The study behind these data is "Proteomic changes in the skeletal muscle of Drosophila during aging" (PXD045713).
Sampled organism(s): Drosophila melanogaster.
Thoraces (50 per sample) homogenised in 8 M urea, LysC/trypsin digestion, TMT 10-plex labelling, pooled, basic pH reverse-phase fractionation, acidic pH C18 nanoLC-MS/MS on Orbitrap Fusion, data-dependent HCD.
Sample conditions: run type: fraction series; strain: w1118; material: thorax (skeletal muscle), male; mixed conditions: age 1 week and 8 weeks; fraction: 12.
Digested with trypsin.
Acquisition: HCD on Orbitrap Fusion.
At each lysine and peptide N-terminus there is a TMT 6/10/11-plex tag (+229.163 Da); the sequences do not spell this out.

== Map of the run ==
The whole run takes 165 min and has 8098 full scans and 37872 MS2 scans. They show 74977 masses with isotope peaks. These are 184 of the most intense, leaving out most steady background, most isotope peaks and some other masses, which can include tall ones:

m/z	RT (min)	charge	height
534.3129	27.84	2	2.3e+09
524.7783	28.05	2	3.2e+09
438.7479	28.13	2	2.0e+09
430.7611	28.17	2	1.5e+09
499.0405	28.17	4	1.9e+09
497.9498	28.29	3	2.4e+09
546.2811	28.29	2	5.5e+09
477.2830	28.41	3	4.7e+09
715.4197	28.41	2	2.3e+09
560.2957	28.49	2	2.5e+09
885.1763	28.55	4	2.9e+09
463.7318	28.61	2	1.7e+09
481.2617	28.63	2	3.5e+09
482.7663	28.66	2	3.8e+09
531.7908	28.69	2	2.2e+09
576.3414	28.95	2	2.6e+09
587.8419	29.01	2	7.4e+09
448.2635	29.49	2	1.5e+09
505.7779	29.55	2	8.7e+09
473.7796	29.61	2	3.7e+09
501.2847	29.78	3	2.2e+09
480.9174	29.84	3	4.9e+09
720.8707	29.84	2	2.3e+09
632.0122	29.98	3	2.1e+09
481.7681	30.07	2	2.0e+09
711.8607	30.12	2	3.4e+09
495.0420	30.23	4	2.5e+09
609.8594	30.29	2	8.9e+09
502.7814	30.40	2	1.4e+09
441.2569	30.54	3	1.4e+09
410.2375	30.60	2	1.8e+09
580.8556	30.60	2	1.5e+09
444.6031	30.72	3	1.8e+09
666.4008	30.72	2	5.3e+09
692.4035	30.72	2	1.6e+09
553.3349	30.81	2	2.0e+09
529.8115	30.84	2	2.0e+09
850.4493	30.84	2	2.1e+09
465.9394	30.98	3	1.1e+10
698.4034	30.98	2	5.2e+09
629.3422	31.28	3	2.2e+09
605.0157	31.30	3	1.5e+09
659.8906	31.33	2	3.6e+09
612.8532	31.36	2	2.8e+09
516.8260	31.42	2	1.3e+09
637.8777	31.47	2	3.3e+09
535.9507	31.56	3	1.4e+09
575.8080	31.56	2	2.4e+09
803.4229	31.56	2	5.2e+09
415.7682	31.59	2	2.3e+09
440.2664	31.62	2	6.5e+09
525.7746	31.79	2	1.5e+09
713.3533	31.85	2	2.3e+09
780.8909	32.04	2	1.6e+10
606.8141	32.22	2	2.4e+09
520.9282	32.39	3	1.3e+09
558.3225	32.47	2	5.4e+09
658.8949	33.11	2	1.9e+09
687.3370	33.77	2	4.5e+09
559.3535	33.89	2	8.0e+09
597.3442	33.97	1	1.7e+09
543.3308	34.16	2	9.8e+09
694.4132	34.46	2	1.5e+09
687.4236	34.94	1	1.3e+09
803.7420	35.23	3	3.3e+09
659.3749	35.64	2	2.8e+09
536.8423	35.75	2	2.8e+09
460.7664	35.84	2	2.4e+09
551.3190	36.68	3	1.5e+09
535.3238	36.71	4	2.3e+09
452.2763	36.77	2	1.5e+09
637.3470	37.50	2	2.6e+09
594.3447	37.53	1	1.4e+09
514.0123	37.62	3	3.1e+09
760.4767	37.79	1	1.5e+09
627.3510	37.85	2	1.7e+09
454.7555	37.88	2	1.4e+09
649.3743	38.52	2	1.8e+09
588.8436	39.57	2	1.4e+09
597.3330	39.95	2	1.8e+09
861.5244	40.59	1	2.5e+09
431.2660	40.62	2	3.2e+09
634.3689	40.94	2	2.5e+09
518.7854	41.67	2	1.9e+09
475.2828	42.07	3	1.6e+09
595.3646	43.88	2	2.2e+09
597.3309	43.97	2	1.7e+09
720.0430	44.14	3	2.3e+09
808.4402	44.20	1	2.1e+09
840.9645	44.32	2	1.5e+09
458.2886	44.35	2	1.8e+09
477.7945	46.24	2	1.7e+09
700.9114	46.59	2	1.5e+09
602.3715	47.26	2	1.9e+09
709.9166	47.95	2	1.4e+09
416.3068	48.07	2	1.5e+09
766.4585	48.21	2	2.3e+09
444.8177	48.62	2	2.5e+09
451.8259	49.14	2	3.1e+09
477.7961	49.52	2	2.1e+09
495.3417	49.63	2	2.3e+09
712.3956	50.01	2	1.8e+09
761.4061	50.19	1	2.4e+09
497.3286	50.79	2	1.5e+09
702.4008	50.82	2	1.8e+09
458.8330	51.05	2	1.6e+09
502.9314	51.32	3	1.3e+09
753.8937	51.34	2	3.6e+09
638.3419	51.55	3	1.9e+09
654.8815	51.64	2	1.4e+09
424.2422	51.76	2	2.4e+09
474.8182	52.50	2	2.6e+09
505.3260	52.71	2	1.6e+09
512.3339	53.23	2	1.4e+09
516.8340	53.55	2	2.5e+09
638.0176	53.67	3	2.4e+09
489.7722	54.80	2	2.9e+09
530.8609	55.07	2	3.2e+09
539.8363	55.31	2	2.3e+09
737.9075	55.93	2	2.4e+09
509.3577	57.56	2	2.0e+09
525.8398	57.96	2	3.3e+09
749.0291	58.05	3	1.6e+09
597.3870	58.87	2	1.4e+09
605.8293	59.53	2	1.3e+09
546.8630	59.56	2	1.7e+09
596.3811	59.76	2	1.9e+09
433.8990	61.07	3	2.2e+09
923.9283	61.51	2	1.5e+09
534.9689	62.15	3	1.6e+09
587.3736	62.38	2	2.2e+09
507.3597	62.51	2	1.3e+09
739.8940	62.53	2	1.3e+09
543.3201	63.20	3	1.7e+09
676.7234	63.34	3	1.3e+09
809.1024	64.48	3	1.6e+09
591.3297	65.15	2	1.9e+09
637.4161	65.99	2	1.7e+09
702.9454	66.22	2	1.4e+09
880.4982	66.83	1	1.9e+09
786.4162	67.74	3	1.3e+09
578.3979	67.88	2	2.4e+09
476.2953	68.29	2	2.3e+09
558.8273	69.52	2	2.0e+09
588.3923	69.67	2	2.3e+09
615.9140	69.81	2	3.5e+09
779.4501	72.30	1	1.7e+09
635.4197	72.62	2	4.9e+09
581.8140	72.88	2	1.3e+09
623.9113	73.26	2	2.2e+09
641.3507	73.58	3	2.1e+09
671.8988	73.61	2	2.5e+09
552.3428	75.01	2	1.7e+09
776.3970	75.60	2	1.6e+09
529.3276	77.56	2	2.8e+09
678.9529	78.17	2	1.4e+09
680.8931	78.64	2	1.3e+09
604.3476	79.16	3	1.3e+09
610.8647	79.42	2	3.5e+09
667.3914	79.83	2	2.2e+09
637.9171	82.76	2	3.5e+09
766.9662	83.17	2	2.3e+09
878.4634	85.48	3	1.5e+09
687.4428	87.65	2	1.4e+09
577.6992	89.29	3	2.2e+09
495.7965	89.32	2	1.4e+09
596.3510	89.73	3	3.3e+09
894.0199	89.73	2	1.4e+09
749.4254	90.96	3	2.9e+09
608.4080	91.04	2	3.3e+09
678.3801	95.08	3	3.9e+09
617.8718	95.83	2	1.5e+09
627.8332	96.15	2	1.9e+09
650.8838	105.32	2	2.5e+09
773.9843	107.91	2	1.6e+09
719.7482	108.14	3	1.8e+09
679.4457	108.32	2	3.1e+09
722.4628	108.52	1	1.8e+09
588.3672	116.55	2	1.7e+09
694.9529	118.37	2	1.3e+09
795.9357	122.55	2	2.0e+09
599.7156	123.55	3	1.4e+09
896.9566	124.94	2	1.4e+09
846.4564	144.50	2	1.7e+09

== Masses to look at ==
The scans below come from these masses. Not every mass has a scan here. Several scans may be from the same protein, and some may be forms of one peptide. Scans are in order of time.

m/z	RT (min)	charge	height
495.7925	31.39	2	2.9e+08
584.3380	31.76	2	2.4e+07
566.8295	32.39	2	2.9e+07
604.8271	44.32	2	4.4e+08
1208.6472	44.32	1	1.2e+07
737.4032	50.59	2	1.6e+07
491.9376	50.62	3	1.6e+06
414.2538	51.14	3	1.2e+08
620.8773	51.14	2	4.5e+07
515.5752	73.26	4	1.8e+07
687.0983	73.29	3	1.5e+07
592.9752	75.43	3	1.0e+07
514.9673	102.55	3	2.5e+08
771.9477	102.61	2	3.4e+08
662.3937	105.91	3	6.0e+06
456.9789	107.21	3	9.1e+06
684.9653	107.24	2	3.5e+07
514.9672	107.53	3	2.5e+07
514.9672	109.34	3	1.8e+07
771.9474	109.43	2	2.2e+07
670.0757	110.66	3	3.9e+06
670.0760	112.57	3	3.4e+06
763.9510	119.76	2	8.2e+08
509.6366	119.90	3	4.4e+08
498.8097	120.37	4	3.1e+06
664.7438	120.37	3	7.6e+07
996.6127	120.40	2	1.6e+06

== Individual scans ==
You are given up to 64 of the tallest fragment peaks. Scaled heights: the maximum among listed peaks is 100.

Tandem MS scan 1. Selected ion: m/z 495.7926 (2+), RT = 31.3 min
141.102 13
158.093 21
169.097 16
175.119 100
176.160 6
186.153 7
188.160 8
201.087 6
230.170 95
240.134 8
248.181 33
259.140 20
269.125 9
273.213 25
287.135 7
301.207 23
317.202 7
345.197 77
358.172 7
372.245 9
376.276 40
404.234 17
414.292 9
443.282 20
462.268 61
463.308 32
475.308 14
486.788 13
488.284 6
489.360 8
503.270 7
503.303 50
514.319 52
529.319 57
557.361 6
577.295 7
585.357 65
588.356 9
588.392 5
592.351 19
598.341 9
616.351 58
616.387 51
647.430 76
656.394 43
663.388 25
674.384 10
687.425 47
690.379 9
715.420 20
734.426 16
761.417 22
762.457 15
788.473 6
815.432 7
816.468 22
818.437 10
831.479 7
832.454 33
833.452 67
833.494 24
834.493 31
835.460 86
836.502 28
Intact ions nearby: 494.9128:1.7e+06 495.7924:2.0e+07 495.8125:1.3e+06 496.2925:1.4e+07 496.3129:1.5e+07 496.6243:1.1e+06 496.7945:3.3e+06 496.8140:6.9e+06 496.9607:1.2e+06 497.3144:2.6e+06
Peak identities: 175.12 is y1 +R | 462.27 is y4 +SVT | 577.30 is y5 +D | 690.38 is y6 +L | 301.21 is b1 +A | 414.29 is b2 +L | 529.32 is b3 +D | 616.35 is b4 +S | 715.42 is b5 +V | 816.47 is b6 +T | 158.09 is y1-NH3 | 259.14 is y2-NH3 | 598.34 is b4-H2O | 273.21 is a1 | 588.36 is a4 | 687.43 is a5 | 788.47 is a6 | 486.79 is prec-H2O++ | 230.17 is cleaved tag
Ranked matches:
1. ALDSVTR: probable, 85%
2. AIDSVTR: outside chance, 10%
The sequence fits with Ile and with Leu.
From: Glycerol-3-phosphate dehydrogenase (Gpo1, Q7K569)

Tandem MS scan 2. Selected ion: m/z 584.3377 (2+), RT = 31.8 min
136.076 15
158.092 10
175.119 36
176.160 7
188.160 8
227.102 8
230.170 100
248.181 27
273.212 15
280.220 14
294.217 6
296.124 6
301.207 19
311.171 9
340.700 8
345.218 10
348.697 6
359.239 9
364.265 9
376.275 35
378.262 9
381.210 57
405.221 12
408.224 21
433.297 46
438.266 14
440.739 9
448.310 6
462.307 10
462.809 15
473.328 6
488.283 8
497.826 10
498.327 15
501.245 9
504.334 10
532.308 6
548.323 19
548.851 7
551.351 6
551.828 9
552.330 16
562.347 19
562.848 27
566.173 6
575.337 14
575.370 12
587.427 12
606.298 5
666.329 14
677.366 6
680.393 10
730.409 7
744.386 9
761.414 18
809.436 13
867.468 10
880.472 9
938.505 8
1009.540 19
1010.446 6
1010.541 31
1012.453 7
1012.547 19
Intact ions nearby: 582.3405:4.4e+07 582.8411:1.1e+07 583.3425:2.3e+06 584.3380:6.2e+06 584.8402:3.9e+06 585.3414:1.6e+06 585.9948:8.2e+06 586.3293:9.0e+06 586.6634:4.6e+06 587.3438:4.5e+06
Peak identities: 175.12 is y1 +R | 359.24 is y3 +AL | 488.28 is y4 +E | 730.41 is y6 +LE | 867.47 is y7 +H | 301.21 is b1 +A | 438.27 is b2 +H | 551.35 is b3 +L | 680.39 is b4 +E | 340.70 is b4++ | 809.44 is b5 +E | 405.22 is b5++ | 880.47 is b6 +A | 440.74 is b6++ | 158.09 is y1-NH3 | 273.21 is a1 | 575.34 is prec-H2O++ | 230.17 is cleaved tag
Ranked matches:
1. AHLEEALR: secure, 99%
From: Golgin-245 (Golgin245, Q9W1R3)

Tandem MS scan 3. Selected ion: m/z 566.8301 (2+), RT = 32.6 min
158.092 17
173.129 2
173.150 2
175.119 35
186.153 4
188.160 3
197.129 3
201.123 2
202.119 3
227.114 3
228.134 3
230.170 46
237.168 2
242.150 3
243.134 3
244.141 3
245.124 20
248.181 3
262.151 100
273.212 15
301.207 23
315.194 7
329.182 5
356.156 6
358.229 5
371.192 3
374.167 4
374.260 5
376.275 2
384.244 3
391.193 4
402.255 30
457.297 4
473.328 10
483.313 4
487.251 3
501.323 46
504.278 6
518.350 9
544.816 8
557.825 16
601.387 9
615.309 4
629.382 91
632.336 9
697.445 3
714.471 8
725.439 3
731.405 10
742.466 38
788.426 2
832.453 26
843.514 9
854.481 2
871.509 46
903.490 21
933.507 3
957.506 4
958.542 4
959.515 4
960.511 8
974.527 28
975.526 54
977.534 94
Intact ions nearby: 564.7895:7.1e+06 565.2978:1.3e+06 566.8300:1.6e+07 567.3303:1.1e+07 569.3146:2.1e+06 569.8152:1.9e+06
Peak identities: 175.12 is y1 +R | 262.15 is y2 +S | 391.19 is y3 +E | 504.28 is y4 +L | 632.34 is y5 +Q | 731.41 is y6 +V | 832.45 is y7 +T | 301.21 is b1 +A | 402.26 is b2 +T | 501.32 is b3 +V | 629.38 is b4 +Q | 742.47 is b5 +L | 871.51 is b6 +E | 958.54 is b7 +S | 158.09 is y1-NH3 | 244.14 is y2-H2O | 245.12 is y2-NH3 | 374.17 is y3-NH3 | 487.25 is y4-NH3 | 615.31 is y5-NH3 | 384.24 is b2-H2O | 483.31 is b3-H2O | 725.44 is b5-NH3 | 854.48 is b6-NH3 | 273.21 is a1 | 374.26 is a2 | 473.33 is a3 | 601.39 is a4 | 714.47 is a5 | 843.51 is a6 | 557.83 is prec-H2O++ | 173.13 is int TV-CO | 201.12 is int TV | 228.13 is int VQ | 242.15 is int QL | 243.13 is int LE | 329.18 is int TVQ | 371.19 is int QLE | 230.17 is cleaved tag
Ranked matches:
1. ATVQLESR: secure, 99%
From: Mitochondrial import inner membrane translocase subunit Tim21 (Dmel\CG7382, Q9VMR0)

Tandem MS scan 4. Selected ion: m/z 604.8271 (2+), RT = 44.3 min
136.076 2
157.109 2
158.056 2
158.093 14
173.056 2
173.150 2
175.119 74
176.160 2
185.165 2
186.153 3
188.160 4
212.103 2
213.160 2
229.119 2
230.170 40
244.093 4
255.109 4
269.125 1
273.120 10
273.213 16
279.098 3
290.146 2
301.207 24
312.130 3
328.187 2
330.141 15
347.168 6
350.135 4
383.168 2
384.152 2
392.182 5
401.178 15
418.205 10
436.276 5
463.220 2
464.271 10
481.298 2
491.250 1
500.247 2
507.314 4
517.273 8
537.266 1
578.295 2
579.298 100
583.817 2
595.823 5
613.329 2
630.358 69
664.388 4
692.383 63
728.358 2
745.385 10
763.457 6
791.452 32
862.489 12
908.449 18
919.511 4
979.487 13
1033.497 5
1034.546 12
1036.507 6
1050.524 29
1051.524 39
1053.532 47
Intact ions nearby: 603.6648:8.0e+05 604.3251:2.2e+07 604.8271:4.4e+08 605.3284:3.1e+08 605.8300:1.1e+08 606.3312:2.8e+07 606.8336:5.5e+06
Peak identities: 175.12 is y1 +R | 290.15 is y2 +D | 347.17 is y3 +G | 418.21 is y4 +A | 517.27 is y5 +V | 630.36 is y6 +L | 745.39 is y7 +D | 908.45 is y8 +Y | 301.21 is b1 +A | 464.27 is b2 +Y | 579.30 is b3 +D | 692.38 is b4 +L | 791.45 is b5 +V | 862.49 is b6 +A | 919.51 is b7 +G | 1034.55 is b8 +D | 157.11 is y1-H2O | 158.09 is y1-NH3 | 273.12 is y2-NH3 | 330.14 is y3-NH3 | 401.18 is y4-NH3 | 500.25 is y5-NH3 | 613.33 is y6-NH3 | 728.36 is y7-NH3 | 273.21 is a1 | 436.28 is a2 | 664.39 is a4 | 763.46 is a5 | 595.82 is prec-H2O++ | 173.06 is int GD | 185.17 is int LV-CO | 213.16 is int LV | 229.12 is int DL | 244.09 is int AGD | 279.10 is int YD | 328.19 is int DLV | 392.18 is int YDL | 491.25 is int YDLV | 136.08 is immonium Y | 230.17 is cleaved tag
Ranked matches:
1. AYDLVAGDR: secure, 99%
From: Glycerol-3-phosphate dehydrogenase (Gpo1, Q7K569)

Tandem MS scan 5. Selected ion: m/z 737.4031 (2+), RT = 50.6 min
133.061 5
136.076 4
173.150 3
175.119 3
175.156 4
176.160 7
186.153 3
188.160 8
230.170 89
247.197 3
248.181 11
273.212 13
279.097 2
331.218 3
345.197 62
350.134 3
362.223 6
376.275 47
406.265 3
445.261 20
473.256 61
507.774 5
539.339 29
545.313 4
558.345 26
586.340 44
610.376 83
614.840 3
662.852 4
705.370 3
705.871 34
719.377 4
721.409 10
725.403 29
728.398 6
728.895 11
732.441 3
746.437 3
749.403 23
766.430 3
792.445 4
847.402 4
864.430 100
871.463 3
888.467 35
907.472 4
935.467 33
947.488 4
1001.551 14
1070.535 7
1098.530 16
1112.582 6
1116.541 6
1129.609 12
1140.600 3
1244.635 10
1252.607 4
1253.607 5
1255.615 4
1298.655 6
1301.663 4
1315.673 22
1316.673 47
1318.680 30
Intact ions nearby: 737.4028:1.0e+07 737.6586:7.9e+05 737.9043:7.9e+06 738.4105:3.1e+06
Peak identities: 376.28 is y1 +K | 539.34 is y2 +Y | 610.38 is y3 +A | 725.40 is y4 +D | 888.47 is y5 +Y | 1001.55 is y6 +L | 1129.61 is y7 +Q | 345.20 is b1 +D | 473.26 is b2 +Q | 586.34 is b3 +L | 749.40 is b4 +Y | 864.43 is b5 +D | 935.47 is b6 +A | 1098.53 is b7 +Y | 1112.58 is y7-NH3 | 847.40 is b5-NH3 | 445.26 is a2 | 558.35 is a3 | 721.41 is a4 | 907.47 is a6 | 1070.54 is a7 | 728.40 is prec-H2O++ | 728.90 is prec-NH3++ | 279.10 is int YD | 350.13 is int YDA | 136.08 is immonium Y | 230.17 is cleaved tag
Ranked matches:
1. DQLYDAYK: secure, 99%
From: Golgin-245 (Golgin245, Q9W1R3)

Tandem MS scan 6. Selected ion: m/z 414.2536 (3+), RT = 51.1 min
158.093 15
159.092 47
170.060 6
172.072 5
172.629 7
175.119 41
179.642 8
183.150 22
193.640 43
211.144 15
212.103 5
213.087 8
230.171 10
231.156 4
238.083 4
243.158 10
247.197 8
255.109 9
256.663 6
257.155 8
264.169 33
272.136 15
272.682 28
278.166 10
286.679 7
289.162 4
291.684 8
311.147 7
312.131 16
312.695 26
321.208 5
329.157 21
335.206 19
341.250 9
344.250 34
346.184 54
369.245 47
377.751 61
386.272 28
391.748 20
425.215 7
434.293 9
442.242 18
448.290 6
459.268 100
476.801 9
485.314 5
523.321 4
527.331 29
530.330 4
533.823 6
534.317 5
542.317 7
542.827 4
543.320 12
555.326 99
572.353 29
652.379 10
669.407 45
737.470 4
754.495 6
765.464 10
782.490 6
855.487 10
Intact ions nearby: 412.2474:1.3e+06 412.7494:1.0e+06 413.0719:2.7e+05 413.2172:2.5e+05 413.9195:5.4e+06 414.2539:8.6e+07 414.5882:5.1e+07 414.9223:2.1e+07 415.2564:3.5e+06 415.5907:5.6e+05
Peak identities: 175.12 is y1 +R | 289.16 is y2 +N | 346.18 is y3 +G | 459.27 is y4 +I | 855.49 is y7 +WPI | 386.27 is b1 +R | 193.64 is b1++ | 572.35 is b2 +W | 286.68 is b2++ | 669.41 is b3 +P | 335.21 is b3++ | 782.49 is b4 +I | 391.75 is b4++ | 448.29 is b5++ +I | 476.80 is b6++ +G | 533.82 is b7++ +N | 158.09 is y1-NH3 | 272.14 is y2-NH3 | 329.16 is y3-NH3 | 442.24 is y4-NH3 | 555.33 is b2-NH3 | 278.17 is b2-NH3++ | 652.38 is b3-NH3 | 765.46 is b4-NH3 | 754.50 is a4 | 172.07 is int GN | 183.15 is int PI-CO | 211.14 is int PI | 159.09 is immonium W | 230.17 is cleaved tag
Ranked matches:
1. RWPIIGNR: secure, 99%
From: Glycerol-3-phosphate dehydrogenase (Gpo1, Q7K569)

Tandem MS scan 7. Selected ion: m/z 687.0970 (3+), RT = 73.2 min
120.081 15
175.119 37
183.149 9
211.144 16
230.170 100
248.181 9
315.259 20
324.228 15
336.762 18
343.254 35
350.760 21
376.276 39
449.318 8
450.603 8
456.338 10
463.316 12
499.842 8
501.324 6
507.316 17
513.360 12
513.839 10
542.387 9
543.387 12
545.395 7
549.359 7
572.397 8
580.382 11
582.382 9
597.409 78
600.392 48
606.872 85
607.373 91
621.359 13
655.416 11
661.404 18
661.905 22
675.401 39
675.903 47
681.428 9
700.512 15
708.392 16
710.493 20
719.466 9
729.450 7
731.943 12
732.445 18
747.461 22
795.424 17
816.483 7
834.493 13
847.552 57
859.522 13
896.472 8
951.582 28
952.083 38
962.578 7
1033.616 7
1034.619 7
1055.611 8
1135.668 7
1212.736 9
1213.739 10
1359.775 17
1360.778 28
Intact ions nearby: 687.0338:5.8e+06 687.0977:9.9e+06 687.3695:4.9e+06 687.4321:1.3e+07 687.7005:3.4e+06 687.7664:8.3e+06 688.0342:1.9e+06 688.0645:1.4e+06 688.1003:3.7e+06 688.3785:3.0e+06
Peak identities: 175.12 is y1 +R | 597.41 is y5 | 710.49 is y6 +L | 847.55 is y7 +H | 962.58 is y8 +D | 1033.62 is y9 +A | 1359.78 is y12 +PQT | 343.25 is b1 +L | 700.51 is b2 +K | 350.76 is b2++ | 463.32 is b4++ +PQ | 513.84 is b5++ +T | 549.36 is b6++ +A | 1212.74 is b7 +D | 606.87 is b7++ | 675.40 is b8++ +H | 731.94 is b9++ +L | 580.38 is y5-NH3 | 315.26 is a1 | 681.43 is prec-NH3+++ | 324.23 is int LPL | 230.17 is cleaved tag | 607.37 is b7++ iso1 | 675.90 is b8++ iso1 | 732.45 is b9++ iso1 | 1034.62 is y9 iso1 | 1213.74 is b7 iso1 | 1360.78 is y12 iso1
Ranked matches:
1. LKPQTADHLPLLVR: secure, 99%
From: Probable glutamine--tRNA ligase (GlnRS, Q9Y105)
Likely co-fragmented peptide: ILGSFSQNSTSSNMK (3+), giving 376.28 is y1 | 456.34 is b2 | 507.32 is y2 | 513.36 is b3 | 600.39 is b4 | 621.36 is y3 | 708.39 is y4 | 747.46 is b5 | 795.42 is y5 | 834.49 is b6 | 896.47 is y6

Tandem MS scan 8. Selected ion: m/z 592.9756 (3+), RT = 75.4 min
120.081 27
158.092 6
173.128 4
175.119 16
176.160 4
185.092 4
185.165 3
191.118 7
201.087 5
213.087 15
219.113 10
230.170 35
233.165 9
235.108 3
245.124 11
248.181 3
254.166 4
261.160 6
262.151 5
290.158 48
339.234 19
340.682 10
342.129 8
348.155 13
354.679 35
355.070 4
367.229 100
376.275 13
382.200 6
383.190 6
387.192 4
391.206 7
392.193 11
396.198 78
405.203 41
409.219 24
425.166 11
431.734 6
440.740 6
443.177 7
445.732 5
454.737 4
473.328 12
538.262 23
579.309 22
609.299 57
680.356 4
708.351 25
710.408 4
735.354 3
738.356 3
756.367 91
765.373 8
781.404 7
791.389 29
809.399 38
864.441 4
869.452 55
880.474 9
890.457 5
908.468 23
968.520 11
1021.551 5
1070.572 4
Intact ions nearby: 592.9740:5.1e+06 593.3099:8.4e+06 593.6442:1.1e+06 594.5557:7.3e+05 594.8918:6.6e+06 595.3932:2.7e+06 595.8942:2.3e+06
Peak identities: 175.12 is y1 +R | 262.15 is y2 +S | 409.22 is y3 +F | 538.26 is y4 +E | 609.30 is y5 +A | 756.37 is y6 +F | 869.45 is y7 +I | 968.52 is y8 +V | 367.23 is b1 +H | 579.31 is b3 +PD | 290.16 is b3++ | 708.35 is b4 +E | 354.68 is b4++ | 809.40 is b5 +T | 405.20 is b5++ | 908.47 is b6 +V | 454.74 is b6++ | 1021.55 is b7 +I | 158.09 is y1-NH3 | 245.12 is y2-NH3 | 391.21 is y3-H2O | 392.19 is y3-NH3 | 738.36 is y6-H2O | 791.39 is b5-H2O | 396.20 is b5-H2O++ | 890.46 is b6-H2O | 445.73 is b6-H2O++ | 339.23 is a1 | 680.36 is a4 | 781.40 is a5 | 880.47 is a6 | 185.09 is int PD-CO | 191.12 is int FA-CO | 201.09 is int AE | 213.09 is int PD | 219.11 is int FA | 233.17 is int IF-CO | 235.11 is int FS | 261.16 is int IF | 342.13 is int PDE | 348.16 is int FAE | 443.18 is int PDET | 120.08 is immonium F | 230.17 is cleaved tag
Ranked matches:
1. HPDETVIFAEFSR: secure, 99%
From: High mobility group protein DSP1 (Dsp1, Q24537)

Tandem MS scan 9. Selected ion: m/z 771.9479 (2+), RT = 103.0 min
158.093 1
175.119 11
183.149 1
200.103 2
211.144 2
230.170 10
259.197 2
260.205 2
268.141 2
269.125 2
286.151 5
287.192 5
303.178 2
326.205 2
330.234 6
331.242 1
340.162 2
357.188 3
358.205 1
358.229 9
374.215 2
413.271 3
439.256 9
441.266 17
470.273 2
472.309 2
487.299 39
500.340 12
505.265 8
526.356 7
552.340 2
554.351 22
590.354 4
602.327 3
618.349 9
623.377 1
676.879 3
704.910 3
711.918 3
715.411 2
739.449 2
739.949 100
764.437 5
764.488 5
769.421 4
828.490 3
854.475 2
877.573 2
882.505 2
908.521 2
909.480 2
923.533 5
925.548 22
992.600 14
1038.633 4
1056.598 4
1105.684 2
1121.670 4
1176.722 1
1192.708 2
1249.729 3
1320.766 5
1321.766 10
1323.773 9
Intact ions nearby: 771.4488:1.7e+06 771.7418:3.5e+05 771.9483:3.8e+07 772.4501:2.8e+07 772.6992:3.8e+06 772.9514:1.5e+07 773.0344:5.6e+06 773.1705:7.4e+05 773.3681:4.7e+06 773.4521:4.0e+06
Peak identities: 175.12 is y1 +R | 303.18 is y2 +Q | 374.22 is y3 +A | 487.30 is y4 +L | 602.33 is y5 +D | 358.21 is y6++ +L | 925.55 is y8 +PL | 1038.63 is y9 +I | 287.19 is b1 +G | 358.23 is b2 +A | 505.27 is b3 +M(+15.99) | 618.35 is b4 +I | 828.49 is b6 +PL | 1056.60 is b8 +LD | 158.09 is y1-NH3 | 286.15 is y2-NH3 | 357.19 is y3-NH3 | 470.27 is y4-NH3 | 908.52 is y8-NH3 | 1121.67 is y10-CH4SO | 1192.71 is y11-CH4SO | 441.27 is b3-CH4SO | 554.35 is b4-CH4SO | 764.49 is b6-CH4SO | 877.57 is b7-CH4SO | 992.60 is b8-CH4SO | 1105.68 is b9-CH4SO | 1176.72 is b10-CH4SO | 259.20 is a1 | 330.23 is a2 | 590.35 is a4 | 739.95 is prec-CH4SO++ | 439.26 is int PLLD | 552.34 is int PLLDL | 623.38 is int PLLDLA | 230.17 is cleaved tag
Ranked matches:
1. GAM(+15.99)IPLLDLAQR: secure, 99%
From: GH08937p (ND-24, Q7JYN2)

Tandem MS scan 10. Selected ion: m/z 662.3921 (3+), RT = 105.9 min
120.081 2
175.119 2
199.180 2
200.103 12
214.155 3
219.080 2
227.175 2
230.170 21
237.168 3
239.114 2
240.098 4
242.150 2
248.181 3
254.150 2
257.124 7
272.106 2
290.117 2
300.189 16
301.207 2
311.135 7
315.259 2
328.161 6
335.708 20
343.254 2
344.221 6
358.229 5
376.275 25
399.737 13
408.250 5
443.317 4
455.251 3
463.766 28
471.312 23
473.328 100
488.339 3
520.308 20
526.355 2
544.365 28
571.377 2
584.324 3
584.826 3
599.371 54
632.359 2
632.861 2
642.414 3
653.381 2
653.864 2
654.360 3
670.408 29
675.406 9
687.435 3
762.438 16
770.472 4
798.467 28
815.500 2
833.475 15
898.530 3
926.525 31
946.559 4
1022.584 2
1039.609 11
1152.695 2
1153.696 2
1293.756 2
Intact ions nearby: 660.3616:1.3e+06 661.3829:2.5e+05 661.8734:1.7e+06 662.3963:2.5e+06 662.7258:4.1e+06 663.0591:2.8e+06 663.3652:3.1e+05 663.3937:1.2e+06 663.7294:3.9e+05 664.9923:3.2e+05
Peak identities: 376.28 is y1 +K | 473.33 is y2 +P | 237.17 is y2++ | 544.37 is y3 +A | 675.41 is y4 +M | 762.44 is y5 +S | 833.48 is y6 +A | 946.56 is y7 +L | 301.21 is b1 +A | 358.23 is b2 +G | 471.31 is b3 +I | 599.37 is b4 +Q | 670.41 is b5 +A | 798.47 is b6 +Q | 926.53 is b7 +Q | 1039.61 is b8 +L | 1152.70 is b9 +L | 526.36 is y3-H2O | 653.38 is b5-NH3 | 1022.58 is b8-NH3 | 443.32 is a3 | 571.38 is a4 | 642.41 is a5 | 770.47 is a6 | 898.53 is a7 | 199.18 is int LL-CO | 200.10 is int QA | 214.16 is int IQ-CO | 219.08 is int SM | 227.18 is int LL | 242.15 is int IQ | 257.12 is int QQ | 272.11 is int ASM-H2O | 290.12 is int ASM | 328.16 is int QAQ | 230.17 is cleaved tag | 1153.70 is b9 iso1
Ranked matches:
1. AGIQAQQLLASMAPK: secure, 99%
From: Golgin-245 (Golgin245, Q9W1R3)

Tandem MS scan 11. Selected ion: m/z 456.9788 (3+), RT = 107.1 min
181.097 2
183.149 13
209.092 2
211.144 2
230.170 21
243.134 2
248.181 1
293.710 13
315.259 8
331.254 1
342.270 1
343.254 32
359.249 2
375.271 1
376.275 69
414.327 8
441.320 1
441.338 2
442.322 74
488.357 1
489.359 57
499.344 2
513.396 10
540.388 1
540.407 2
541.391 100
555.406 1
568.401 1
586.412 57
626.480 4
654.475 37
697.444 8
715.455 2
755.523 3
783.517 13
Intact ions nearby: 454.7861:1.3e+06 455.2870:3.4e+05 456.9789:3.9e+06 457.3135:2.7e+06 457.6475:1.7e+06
Peak identities: 376.28 is y1 +K | 489.36 is y2 +L | 586.41 is y3 +P | 293.71 is y3++ | 715.46 is y4 +E | 343.25 is b1 +L | 442.32 is b2 +V | 541.39 is b3 +V | 654.48 is b4 +L | 783.52 is b5 +E | 359.25 is y1-NH3 | 568.40 is y3-H2O | 697.44 is y4-H2O | 315.26 is a1 | 414.33 is a2 | 513.40 is a3 | 626.48 is a4 | 755.52 is a5 | 183.15 is int PL-CO | 211.14 is int PL | 243.13 is int LE | 230.17 is cleaved tag
Ranked matches:
1. LVVLEPLK: secure, 99%
From: Probable glutamine--tRNA ligase (GlnRS, Q9Y105)

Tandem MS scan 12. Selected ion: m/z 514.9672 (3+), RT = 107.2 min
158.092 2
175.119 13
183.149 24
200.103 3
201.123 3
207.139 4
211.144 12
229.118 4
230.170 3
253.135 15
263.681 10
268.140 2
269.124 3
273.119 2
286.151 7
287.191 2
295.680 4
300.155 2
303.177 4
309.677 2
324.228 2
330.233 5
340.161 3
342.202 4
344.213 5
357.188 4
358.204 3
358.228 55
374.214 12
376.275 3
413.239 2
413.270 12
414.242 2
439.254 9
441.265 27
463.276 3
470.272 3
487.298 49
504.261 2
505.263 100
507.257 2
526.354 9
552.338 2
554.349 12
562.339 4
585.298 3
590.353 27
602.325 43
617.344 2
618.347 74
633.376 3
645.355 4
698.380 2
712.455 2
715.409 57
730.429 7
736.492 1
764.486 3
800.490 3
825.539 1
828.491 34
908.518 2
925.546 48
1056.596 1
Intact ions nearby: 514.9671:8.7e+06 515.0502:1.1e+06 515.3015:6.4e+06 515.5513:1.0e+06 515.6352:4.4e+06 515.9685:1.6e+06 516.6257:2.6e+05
Same neutral mass as scan 9, in a different charge state, but 4 min later. Shared peaks include scan 9's b8, y1, y2, y3, y4, y5, y6++ and y8.
Peak identities: 175.12 is y1 +R | 303.18 is y2 +Q | 374.21 is y3 +A | 487.30 is y4 +L | 602.33 is y5 +D | 358.20 is y6++ +L | 925.55 is y8 +PL | 463.28 is y8++ | 287.19 is b1 +G | 358.23 is b2 +A | 505.26 is b3 +M(+15.99) | 618.35 is b4 +I | 828.49 is b6 +PL | 1056.60 is b8 +LD | 158.09 is y1-NH3 | 286.15 is y2-NH3 | 357.19 is y3-NH3 | 470.27 is y4-NH3 | 585.30 is y5-NH3 | 698.38 is y6-NH3 | 908.52 is y8-NH3 | 441.27 is b3-CH4SO | 554.35 is b4-CH4SO | 764.49 is b6-CH4SO | 330.23 is a2 | 590.35 is a4 | 800.49 is a6 | 183.15 is int IP-CO | 200.10 is int AQ | 201.12 is int LD-CO | 211.14 is int IP | 229.12 is int LD | 300.16 is int DLA | 324.23 is int IPL | 342.20 is int LLD | 413.24 is int LDLA | 439.25 is int PLLD | 552.34 is int PLLDL | 230.17 is cleaved tag
Ranked matches:
1. GAM(+15.99)IPLLDLAQR: secure, 99%
From: GH08937p (ND-24, Q7JYN2)

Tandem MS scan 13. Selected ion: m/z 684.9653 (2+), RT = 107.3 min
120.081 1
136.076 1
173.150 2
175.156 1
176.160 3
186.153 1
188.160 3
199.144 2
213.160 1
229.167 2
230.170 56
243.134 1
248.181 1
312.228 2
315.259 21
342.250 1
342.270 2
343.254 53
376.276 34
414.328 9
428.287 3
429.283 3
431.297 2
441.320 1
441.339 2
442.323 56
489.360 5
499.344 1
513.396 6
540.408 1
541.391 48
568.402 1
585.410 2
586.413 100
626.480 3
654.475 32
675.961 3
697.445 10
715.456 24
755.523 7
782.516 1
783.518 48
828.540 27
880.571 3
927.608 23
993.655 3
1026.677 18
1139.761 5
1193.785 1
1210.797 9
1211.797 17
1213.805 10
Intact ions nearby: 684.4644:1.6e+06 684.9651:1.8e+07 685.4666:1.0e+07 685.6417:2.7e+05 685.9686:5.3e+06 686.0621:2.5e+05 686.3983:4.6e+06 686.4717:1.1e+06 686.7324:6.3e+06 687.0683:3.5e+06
Same neutral mass as scan 11, in a different charge state and at about the same time. Shared peaks include scan 11's b2, b3, b4, b5, y1, y2, y3 and y4.
Peak identities: 376.28 is y1 +K | 489.36 is y2 +L | 586.41 is y3 +P | 715.46 is y4 +E | 828.54 is y5 +L | 927.61 is y6 +V | 1026.68 is y7 +V | 343.25 is b1 +L | 442.32 is b2 +V | 541.39 is b3 +V | 654.48 is b4 +L | 783.52 is b5 +E | 880.57 is b6 +P | 993.66 is b7 +L | 568.40 is y3-H2O | 697.45 is y4-H2O | 315.26 is a1 | 414.33 is a2 | 513.40 is a3 | 626.48 is a4 | 755.52 is a5 | 675.96 is prec-H2O++ | 199.14 is int VV | 213.16 is int VL | 243.13 is int LE | 312.23 is int VVL | 230.17 is cleaved tag
Ranked matches:
1. LVVLEPLK: secure, 99%
From: Probable glutamine--tRNA ligase (GlnRS, Q9Y105)

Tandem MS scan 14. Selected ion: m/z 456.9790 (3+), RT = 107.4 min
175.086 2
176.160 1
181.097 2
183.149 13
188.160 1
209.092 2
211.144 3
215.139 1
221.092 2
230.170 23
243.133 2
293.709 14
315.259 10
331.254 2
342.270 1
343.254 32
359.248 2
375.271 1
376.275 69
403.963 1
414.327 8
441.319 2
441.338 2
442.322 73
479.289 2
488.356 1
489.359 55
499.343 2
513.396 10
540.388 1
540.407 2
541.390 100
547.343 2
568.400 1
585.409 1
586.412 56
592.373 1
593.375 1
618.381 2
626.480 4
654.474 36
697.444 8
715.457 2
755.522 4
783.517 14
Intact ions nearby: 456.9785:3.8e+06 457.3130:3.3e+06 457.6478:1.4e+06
The same precursor as scan 11 and at about the same time. Shared peaks include that scan's b3, b4, b5, y1, y2, y3, y3++ and y4.
Peak identities: 376.28 is y1 +K | 489.36 is y2 +L | 586.41 is y3 +P | 293.71 is y3++ | 715.46 is y4 +E | 343.25 is b1 +L | 442.32 is b2 +V | 541.39 is b3 +V | 654.47 is b4 +L | 783.52 is b5 +E | 359.25 is y1-NH3 | 568.40 is y3-H2O | 697.44 is y4-H2O | 315.26 is a1 | 414.33 is a2 | 513.40 is a3 | 626.48 is a4 | 755.52 is a5 | 183.15 is int PL-CO | 211.14 is int PL | 215.14 is int LE-CO | 243.13 is int LE | 230.17 is cleaved tag
Ranked matches:
1. LVVLEPLK: secure, 99%
From: Probable glutamine--tRNA ligase (GlnRS, Q9Y105)

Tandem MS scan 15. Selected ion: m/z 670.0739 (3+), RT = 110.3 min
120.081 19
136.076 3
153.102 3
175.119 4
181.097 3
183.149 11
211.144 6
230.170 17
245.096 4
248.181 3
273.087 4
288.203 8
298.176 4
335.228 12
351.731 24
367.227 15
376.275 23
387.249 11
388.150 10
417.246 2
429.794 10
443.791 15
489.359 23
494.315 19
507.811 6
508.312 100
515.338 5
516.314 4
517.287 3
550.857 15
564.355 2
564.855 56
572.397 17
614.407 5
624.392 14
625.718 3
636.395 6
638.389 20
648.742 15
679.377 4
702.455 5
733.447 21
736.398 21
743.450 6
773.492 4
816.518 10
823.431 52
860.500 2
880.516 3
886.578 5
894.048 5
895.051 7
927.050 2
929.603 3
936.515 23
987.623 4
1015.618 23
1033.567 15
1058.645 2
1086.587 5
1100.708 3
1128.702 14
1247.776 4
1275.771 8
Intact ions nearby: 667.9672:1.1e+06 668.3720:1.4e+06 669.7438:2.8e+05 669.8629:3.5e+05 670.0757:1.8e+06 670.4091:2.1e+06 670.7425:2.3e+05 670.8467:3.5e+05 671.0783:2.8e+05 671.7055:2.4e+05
Peak identities: 376.28 is y1 +K | 489.36 is y2 +L | 636.40 is y3 +M(+15.99) | 733.45 is y4 +P | 367.23 is y4++ | 880.52 is y5 +F | 702.46 is b2 +KD | 351.73 is b2++ | 773.49 is b3 +A | 387.25 is b3++ | 886.58 is b4 +L | 443.79 is b4++ | 1015.62 is b5 +E | 508.31 is b5++ | 1128.70 is b6 +L | 564.86 is b6++ | 1275.77 is b7 +F | 638.39 is b7++ | 572.40 is y3-CH4SO | 335.23 is y4-CH4SO++ | 816.52 is y5-CH4SO | 929.60 is y6-CH4SO | 1058.65 is y7-CH4SO | 987.62 is a5 | 1100.71 is a6 | 1247.78 is a7 | 648.74 is prec-CH4SO+++ | 245.10 is int PM(+15.99) | 120.08 is immonium F | 230.17 is cleaved tag
Ranked matches:
1. KDALELFPM(+15.99)LK: secure, 99%
From: Glycerol-3-phosphate dehydrogenase (Gpo1, Q7K569)

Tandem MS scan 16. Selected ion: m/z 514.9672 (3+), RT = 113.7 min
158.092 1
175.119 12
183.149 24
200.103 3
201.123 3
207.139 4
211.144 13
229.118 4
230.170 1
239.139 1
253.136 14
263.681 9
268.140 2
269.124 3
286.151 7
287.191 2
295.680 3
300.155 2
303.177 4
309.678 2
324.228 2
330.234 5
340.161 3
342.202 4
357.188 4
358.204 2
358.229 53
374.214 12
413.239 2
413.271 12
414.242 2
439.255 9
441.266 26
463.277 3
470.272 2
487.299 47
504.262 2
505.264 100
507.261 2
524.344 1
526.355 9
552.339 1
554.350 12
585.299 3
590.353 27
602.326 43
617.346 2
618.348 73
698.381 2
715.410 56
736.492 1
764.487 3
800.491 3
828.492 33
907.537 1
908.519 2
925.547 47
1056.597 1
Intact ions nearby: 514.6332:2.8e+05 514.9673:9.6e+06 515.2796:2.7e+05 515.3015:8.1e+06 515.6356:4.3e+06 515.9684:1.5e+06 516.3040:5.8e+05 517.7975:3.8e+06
Same precursor as scan 12, but 6 min later. The peaks in common include that scan's y1, y2, y3, y4, y5, y6++, y8 and y8++.
Peak identities: 175.12 is y1 +R | 303.18 is y2 +Q | 374.21 is y3 +A | 487.30 is y4 +L | 602.33 is y5 +D | 358.20 is y6++ +L | 925.55 is y8 +PL | 463.28 is y8++ | 287.19 is b1 +G | 358.23 is b2 +A | 505.26 is b3 +M(+15.99) | 618.35 is b4 +I | 828.49 is b6 +PL | 1056.60 is b8 +LD | 158.09 is y1-NH3 | 286.15 is y2-NH3 | 357.19 is y3-NH3 | 470.27 is y4-NH3 | 585.30 is y5-NH3 | 698.38 is y6-NH3 | 907.54 is y8-H2O | 908.52 is y8-NH3 | 441.27 is b3-CH4SO | 554.35 is b4-CH4SO | 764.49 is b6-CH4SO | 330.23 is a2 | 590.35 is a4 | 800.49 is a6 | 183.15 is int IP-CO | 200.10 is int AQ | 201.12 is int LD-CO | 211.14 is int IP | 229.12 is int LD | 300.16 is int DLA | 324.23 is int IPL | 342.20 is int LLD | 413.24 is int LDLA | 439.26 is int PLLD | 552.34 is int PLLDL | 230.17 is cleaved tag
Ranked matches:
1. GAM(+15.99)IPLLDLAQR: secure, 99%
From: GH08937p (ND-24, Q7JYN2)

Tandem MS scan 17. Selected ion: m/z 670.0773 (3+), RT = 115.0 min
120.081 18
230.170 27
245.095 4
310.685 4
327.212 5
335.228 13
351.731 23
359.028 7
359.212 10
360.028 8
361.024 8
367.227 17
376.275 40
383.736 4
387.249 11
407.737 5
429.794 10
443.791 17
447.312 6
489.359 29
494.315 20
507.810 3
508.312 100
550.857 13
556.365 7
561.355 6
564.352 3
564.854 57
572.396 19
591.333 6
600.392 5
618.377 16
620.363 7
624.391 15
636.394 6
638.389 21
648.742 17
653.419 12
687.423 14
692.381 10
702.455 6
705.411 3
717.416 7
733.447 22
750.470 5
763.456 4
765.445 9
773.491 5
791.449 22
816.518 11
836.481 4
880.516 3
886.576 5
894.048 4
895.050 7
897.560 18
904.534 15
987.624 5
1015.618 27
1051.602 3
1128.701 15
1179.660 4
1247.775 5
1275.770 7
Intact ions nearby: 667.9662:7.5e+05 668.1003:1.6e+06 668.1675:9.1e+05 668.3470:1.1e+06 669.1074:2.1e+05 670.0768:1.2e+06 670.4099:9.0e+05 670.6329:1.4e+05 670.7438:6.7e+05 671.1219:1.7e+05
Same precursor as scan 15, but 5 min later. The peaks in common include that scan's b7, b7++, y1, y2, y3, y4, y4++ and y5.
Peak identities: 376.28 is y1 +K | 489.36 is y2 +L | 636.39 is y3 +M(+15.99) | 733.45 is y4 +P | 367.23 is y4++ | 880.52 is y5 +F | 702.46 is b2 +KD | 351.73 is b2++ | 773.49 is b3 +A | 387.25 is b3++ | 886.58 is b4 +L | 443.79 is b4++ | 1015.62 is b5 +E | 508.31 is b5++ | 1128.70 is b6 +L | 564.85 is b6++ | 1275.77 is b7 +F | 638.39 is b7++ | 572.40 is y3-CH4SO | 335.23 is y4-CH4SO++ | 816.52 is y5-CH4SO | 987.62 is a5 | 1247.78 is a7 | 648.74 is prec-CH4SO+++ | 245.10 is int PM(+15.99) | 120.08 is immonium F | 230.17 is cleaved tag
Ranked matches:
1. KDALELFPM(+15.99)LK: secure, 99%
From: Glycerol-3-phosphate dehydrogenase (Gpo1, Q7K569)

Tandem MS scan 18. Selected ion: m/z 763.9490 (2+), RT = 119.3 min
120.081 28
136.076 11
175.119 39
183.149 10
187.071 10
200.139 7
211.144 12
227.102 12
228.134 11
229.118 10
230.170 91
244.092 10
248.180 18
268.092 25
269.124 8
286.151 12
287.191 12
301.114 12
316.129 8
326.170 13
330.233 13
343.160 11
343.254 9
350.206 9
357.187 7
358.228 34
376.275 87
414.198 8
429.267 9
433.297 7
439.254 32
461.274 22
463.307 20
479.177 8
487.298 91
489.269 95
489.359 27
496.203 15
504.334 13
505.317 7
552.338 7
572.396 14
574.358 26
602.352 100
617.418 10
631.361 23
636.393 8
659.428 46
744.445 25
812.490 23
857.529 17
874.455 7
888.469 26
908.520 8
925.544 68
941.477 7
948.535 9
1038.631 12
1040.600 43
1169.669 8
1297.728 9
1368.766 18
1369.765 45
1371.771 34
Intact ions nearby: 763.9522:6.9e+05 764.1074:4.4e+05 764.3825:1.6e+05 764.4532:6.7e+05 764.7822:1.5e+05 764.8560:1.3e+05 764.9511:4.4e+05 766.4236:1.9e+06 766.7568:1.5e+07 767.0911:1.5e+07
Compared with scan 12, this peptide measures about 16.00 Da lighter. Recurring here: scan 12's b1, b2, y1, y4 and y8. Shifted by that mass: scan 12's b3 to 489.27, b4 to 602.35, b6 to 812.49, b8 to 1040.60.
Peak identities: 175.12 is y1 +R | 487.30 is y4 +LAQ | 925.54 is y8 | 1038.63 is y9 +I | 1169.67 is y10 +M | 287.19 is b1 +G | 358.23 is b2 +A | 489.27 is b3 +M | 602.35 is b4 +I | 812.49 is b6 +PL | 1040.60 is b8 +LD | 286.15 is y2-NH3 | 357.19 is y3-NH3 | 908.52 is y8-NH3 | 330.23 is a2 | 461.27 is a3 | 574.36 is a4 | 439.25 is int PLLD | 552.34 is int PLLDL | 230.17 is cleaved tag
Ranked matches:
1. GAMIPLLDLAQR: secure, 99%
From: GH08937p (ND-24, Q7JYN2)

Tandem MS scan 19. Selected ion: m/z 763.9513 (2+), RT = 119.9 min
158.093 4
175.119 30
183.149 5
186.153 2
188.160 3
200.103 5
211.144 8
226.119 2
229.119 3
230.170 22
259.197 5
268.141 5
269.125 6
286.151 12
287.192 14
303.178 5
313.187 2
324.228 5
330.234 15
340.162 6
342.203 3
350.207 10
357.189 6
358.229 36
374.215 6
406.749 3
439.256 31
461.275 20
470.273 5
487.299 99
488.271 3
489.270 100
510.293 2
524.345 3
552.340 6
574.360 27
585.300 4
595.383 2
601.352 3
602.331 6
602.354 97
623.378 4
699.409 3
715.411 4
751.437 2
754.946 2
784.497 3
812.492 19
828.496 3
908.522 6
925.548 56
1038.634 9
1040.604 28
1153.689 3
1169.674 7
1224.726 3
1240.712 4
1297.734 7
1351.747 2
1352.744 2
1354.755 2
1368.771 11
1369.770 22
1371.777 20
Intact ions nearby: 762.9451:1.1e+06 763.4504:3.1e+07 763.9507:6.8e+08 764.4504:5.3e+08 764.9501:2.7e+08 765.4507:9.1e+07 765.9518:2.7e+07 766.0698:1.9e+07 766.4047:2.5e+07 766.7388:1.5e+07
Same precursor as scan 18. Shared peaks include scan 18's b4, b6, b8, y1, y4, y8, y9 and y10.
Peak identities: 175.12 is y1 +R | 303.18 is y2 +Q | 374.22 is y3 +A | 487.30 is y4 +L | 602.33 is y5 +D | 715.41 is y6 +L | 828.50 is y7 +L | 925.55 is y8 +P | 1038.63 is y9 +I | 1169.67 is y10 +M | 1240.71 is y11 +A | 287.19 is b1 +G | 358.23 is b2 +A | 489.27 is b3 +M | 602.35 is b4 +I | 699.41 is b5 +P | 812.49 is b6 +L | 1040.60 is b8 +LD | 1153.69 is b9 +L | 1224.73 is b10 +A | 158.09 is y1-NH3 | 286.15 is y2-NH3 | 357.19 is y3-NH3 | 470.27 is y4-NH3 | 585.30 is y5-NH3 | 908.52 is y8-NH3 | 259.20 is a1 | 330.23 is a2 | 461.28 is a3 | 574.36 is a4 | 784.50 is a6 | 754.95 is prec-H2O++ | 183.15 is int IP-CO | 200.10 is int AQ | 211.14 is int IP | 229.12 is int LD | 313.19 is int LAQ | 324.23 is int IPL | 342.20 is int LLD | 439.26 is int PLLD | 552.34 is int PLLDL | 623.38 is int PLLDLA | 230.17 is cleaved tag
Ranked matches:
1. GAMIPLLDLAQR: secure, 99%
From: GH08937p (ND-24, Q7JYN2)

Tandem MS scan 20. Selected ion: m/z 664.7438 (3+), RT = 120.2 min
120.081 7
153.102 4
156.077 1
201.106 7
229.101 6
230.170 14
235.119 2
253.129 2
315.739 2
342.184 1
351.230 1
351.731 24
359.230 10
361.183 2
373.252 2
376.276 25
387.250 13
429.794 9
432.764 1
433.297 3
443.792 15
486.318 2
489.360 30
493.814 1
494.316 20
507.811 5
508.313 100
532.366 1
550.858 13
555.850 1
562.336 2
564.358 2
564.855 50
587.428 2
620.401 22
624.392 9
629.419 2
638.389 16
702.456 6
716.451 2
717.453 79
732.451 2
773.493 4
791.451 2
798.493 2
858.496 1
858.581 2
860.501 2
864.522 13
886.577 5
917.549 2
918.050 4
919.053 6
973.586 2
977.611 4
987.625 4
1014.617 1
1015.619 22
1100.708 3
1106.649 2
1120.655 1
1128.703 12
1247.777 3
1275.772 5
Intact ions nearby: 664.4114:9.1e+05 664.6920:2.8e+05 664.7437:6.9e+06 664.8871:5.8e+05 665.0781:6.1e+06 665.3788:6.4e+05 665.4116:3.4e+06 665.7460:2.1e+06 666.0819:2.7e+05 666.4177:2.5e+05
Against scan 15, this peptide measures about 15.99 Da lighter. The peaks in common include scan 15's b5, b5++, b6, b6++, b7, b7++, y1 and y2. Moved by the same mass, divided by the ion's charge: scan 15's y3 to 620.40, y4 to 717.45, y4++ to 359.23, y5 to 864.52.
Peak identities: 376.28 is y1 +K | 489.36 is y2 +L | 620.40 is y3 +M | 717.45 is y4 +P | 359.23 is y4++ | 864.52 is y5 +F | 432.76 is y5++ | 977.61 is y6 +L | 1106.65 is y7 +E | 587.43 is b1 +K | 702.46 is b2 +D | 351.73 is b2++ | 773.49 is b3 +A | 387.25 is b3++ | 886.58 is b4 +L | 443.79 is b4++ | 1015.62 is b5 +E | 508.31 is b5++ | 1128.70 is b6 +L | 564.86 is b6++ | 1275.77 is b7 +F | 638.39 is b7++ | 555.85 is b6-H2O++ | 858.58 is a4 | 987.63 is a5 | 1100.71 is a6 | 1247.78 is a7 | 201.11 is int PM-CO | 229.10 is int PM | 342.18 is int PML | 120.08 is immonium F | 230.17 is cleaved tag
Ranked matches:
1. KDALELFPMLK: secure, 99%
From: Glycerol-3-phosphate dehydrogenase (Gpo1, Q7K569)

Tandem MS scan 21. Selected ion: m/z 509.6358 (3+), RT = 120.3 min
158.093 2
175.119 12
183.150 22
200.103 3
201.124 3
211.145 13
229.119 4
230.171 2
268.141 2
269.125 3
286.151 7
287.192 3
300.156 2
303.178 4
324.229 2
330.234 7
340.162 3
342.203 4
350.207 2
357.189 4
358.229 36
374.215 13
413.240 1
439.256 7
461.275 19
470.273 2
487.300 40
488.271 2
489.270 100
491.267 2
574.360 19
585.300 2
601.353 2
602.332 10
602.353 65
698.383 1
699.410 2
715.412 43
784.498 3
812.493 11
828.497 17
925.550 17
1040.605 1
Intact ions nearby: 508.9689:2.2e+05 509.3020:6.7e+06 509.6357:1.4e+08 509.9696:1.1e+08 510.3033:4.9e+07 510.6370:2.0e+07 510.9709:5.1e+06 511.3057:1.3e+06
The same neutral mass as scan 18, at another charge. Shared peaks include scan 18's b2, b3, b4, b6, b8, y1, y4 and y8.
Peak identities: 175.12 is y1 +R | 303.18 is y2 +Q | 374.22 is y3 +A | 487.30 is y4 +L | 602.33 is y5 +D | 715.41 is y6 +L | 828.50 is y7 +L | 925.55 is y8 +P | 287.19 is b1 +G | 358.23 is b2 +A | 489.27 is b3 +M | 602.35 is b4 +I | 699.41 is b5 +P | 812.49 is b6 +L | 1040.61 is b8 +LD | 158.09 is y1-NH3 | 286.15 is y2-NH3 | 357.19 is y3-NH3 | 470.27 is y4-NH3 | 585.30 is y5-NH3 | 698.38 is y6-NH3 | 330.23 is a2 | 461.28 is a3 | 574.36 is a4 | 784.50 is a6 | 183.15 is int IP-CO | 200.10 is int AQ | 201.12 is int LD-CO | 211.15 is int IP | 229.12 is int LD | 300.16 is int DLA | 324.23 is int IPL | 342.20 is int LLD | 413.24 is int LDLA | 439.26 is int PLLD | 230.17 is cleaved tag
Ranked matches:
1. GAMIPLLDLAQR: secure, 99%
From: GH08937p (ND-24, Q7JYN2)

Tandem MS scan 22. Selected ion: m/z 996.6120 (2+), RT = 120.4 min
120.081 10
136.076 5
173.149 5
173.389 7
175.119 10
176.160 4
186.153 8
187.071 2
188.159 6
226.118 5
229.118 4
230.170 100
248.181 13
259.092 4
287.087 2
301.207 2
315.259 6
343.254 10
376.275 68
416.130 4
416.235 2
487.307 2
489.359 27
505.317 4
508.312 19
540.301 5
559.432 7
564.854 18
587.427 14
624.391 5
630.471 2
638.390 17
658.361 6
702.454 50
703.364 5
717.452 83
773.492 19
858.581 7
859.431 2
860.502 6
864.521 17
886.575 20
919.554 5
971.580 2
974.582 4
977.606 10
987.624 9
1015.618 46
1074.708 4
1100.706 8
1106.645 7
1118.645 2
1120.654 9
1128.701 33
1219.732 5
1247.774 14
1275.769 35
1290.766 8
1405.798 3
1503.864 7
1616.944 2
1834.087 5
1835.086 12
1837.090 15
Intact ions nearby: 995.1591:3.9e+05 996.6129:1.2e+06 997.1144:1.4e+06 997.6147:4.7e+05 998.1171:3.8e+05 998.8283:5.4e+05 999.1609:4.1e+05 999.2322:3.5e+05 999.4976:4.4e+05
The same neutral mass as scan 20, in a different charge state and at about the same time. Shared peaks include that scan's b7, b7++, y1, y2, y4, y5, y6 and y7.
Peak identities: 376.28 is y1 +K | 489.36 is y2 +L | 717.45 is y4 +PM | 864.52 is y5 +F | 977.61 is y6 +L | 1106.65 is y7 +E | 1219.73 is y8 +L | 1290.77 is y9 +A | 1405.80 is y10 +D | 587.43 is b1 +K | 702.45 is b2 +D | 773.49 is b3 +A | 886.58 is b4 +L | 1015.62 is b5 +E | 508.31 is b5++ | 1128.70 is b6 +L | 564.85 is b6++ | 1275.77 is b7 +F | 638.39 is b7++ | 1503.86 is b9 +PM | 1616.94 is b10 +L | 559.43 is a1 | 858.58 is a4 | 987.62 is a5 | 1100.71 is a6 | 1247.77 is a7 | 187.07 is int DA | 120.08 is immonium F | 230.17 is cleaved tag
Ranked matches:
1. KDALELFPMLK: secure, 99%
From: Glycerol-3-phosphate dehydrogenase (Gpo1, Q7K569)

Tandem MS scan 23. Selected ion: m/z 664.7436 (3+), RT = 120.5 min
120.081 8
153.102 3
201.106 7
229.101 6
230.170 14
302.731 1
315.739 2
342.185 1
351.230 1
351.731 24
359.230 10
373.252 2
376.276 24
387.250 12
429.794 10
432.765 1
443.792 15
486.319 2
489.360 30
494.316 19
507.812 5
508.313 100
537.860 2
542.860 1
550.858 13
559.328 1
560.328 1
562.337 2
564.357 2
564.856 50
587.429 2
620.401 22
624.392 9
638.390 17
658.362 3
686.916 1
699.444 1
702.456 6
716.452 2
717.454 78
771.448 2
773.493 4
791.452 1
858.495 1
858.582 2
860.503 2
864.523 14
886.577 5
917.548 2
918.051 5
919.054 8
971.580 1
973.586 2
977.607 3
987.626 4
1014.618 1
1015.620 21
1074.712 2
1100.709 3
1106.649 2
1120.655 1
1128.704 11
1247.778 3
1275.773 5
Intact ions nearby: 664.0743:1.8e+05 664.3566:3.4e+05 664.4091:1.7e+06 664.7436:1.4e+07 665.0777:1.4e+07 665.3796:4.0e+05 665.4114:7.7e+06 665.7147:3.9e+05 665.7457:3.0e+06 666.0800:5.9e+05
The same neutral mass as scan 22, in a different charge state and at about the same time. The peaks in common include scan 22's b7, b7++, y1, y2, y4, y5, y6 and y7.
Peak identities: 376.28 is y1 +K | 489.36 is y2 +L | 620.40 is y3 +M | 717.45 is y4 +P | 359.23 is y4++ | 864.52 is y5 +F | 432.77 is y5++ | 977.61 is y6 +L | 1106.65 is y7 +E | 587.43 is b1 +K | 702.46 is b2 +D | 351.73 is b2++ | 773.49 is b3 +A | 387.25 is b3++ | 886.58 is b4 +L | 443.79 is b4++ | 1015.62 is b5 +E | 508.31 is b5++ | 1128.70 is b6 +L | 564.86 is b6++ | 1275.77 is b7 +F | 638.39 is b7++ | 686.92 is b8++ +P | 699.44 is y4-H2O | 858.58 is a4 | 987.63 is a5 | 1100.71 is a6 | 1247.78 is a7 | 201.11 is int PM-CO | 229.10 is int PM | 342.19 is int PML | 120.08 is immonium F | 230.17 is cleaved tag
Ranked matches:
1. KDALELFPMLK: secure, 99%
From: Glycerol-3-phosphate dehydrogenase (Gpo1, Q7K569)

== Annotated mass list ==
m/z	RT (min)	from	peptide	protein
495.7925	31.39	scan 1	ALDSVTR	Gpo1
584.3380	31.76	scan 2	AHLEEALR	Golgin245
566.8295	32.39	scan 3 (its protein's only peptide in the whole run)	ATVQLESR	Mitochondrial import inner membrane translocase subunit Tim21 (Q9VMR0) (rests on one peptide)
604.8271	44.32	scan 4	AYDLVAGDR	Gpo1
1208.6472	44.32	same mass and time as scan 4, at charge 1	AYDLVAGDR	Gpo1
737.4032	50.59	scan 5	DQLYDAYK	Golgin245
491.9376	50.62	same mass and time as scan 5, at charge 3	DQLYDAYK	Golgin245
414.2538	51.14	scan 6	RWPIIGNR	Gpo1
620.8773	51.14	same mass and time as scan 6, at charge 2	RWPIIGNR	Gpo1
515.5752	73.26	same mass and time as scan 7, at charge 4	LKPQTADHLPLLVR	GlnRS
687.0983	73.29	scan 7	LKPQTADHLPLLVR	GlnRS
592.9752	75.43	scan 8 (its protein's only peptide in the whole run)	HPDETVIFAEFSR	Dsp1 (rests on one peptide)
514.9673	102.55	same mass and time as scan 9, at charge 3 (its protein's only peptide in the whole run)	GAM(+15.99)IPLLDLAQR	ND-24 (rests on one peptide)
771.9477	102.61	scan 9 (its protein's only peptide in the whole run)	GAM(+15.99)IPLLDLAQR	ND-24 (rests on one peptide)
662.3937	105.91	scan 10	AGIQAQQLLASMAPK	Golgin245
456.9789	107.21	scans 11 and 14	LVVLEPLK	GlnRS
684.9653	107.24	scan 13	LVVLEPLK	GlnRS
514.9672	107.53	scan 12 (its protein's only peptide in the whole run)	GAM(+15.99)IPLLDLAQR	ND-24 (rests on one peptide)
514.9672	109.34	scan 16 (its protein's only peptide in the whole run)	GAM(+15.99)IPLLDLAQR	ND-24 (rests on one peptide)
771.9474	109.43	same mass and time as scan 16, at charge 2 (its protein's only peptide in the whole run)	GAM(+15.99)IPLLDLAQR	ND-24 (rests on one peptide)
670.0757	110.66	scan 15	KDALELFPM(+15.99)LK	Gpo1
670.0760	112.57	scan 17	KDALELFPM(+15.99)LK	Gpo1
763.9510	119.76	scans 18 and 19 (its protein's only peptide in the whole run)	GAMIPLLDLAQR	ND-24 (rests on one peptide)
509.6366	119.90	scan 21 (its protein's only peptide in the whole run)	GAMIPLLDLAQR	ND-24 (rests on one peptide)
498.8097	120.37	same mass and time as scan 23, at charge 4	KDALELFPMLK	Gpo1
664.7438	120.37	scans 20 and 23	KDALELFPMLK	Gpo1
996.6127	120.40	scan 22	KDALELFPMLK	Gpo1

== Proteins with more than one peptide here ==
- Scans 1, 4, 6, 15, 17, 20, 22 and 23: 4 peptides of Glycerol-3-phosphate dehydrogenase (Gpo1, Q7K569). These scans cover residues 79-85, 173-181, 192-202 and 513-520 of its 724 residues.
- Scans 2, 5 and 10: 3 peptides of Golgin-245 (Golgin245, Q9W1R3). These scans cover residues 146-153, 213-220 and 1340-1354 of its 1489 residues.
- Scans 7, 11, 13 and 14: 2 peptides of Probable glutamine--tRNA ligase (GlnRS, Q9Y105). These scans cover residues 60-73 and 572-579 of its 778 residues.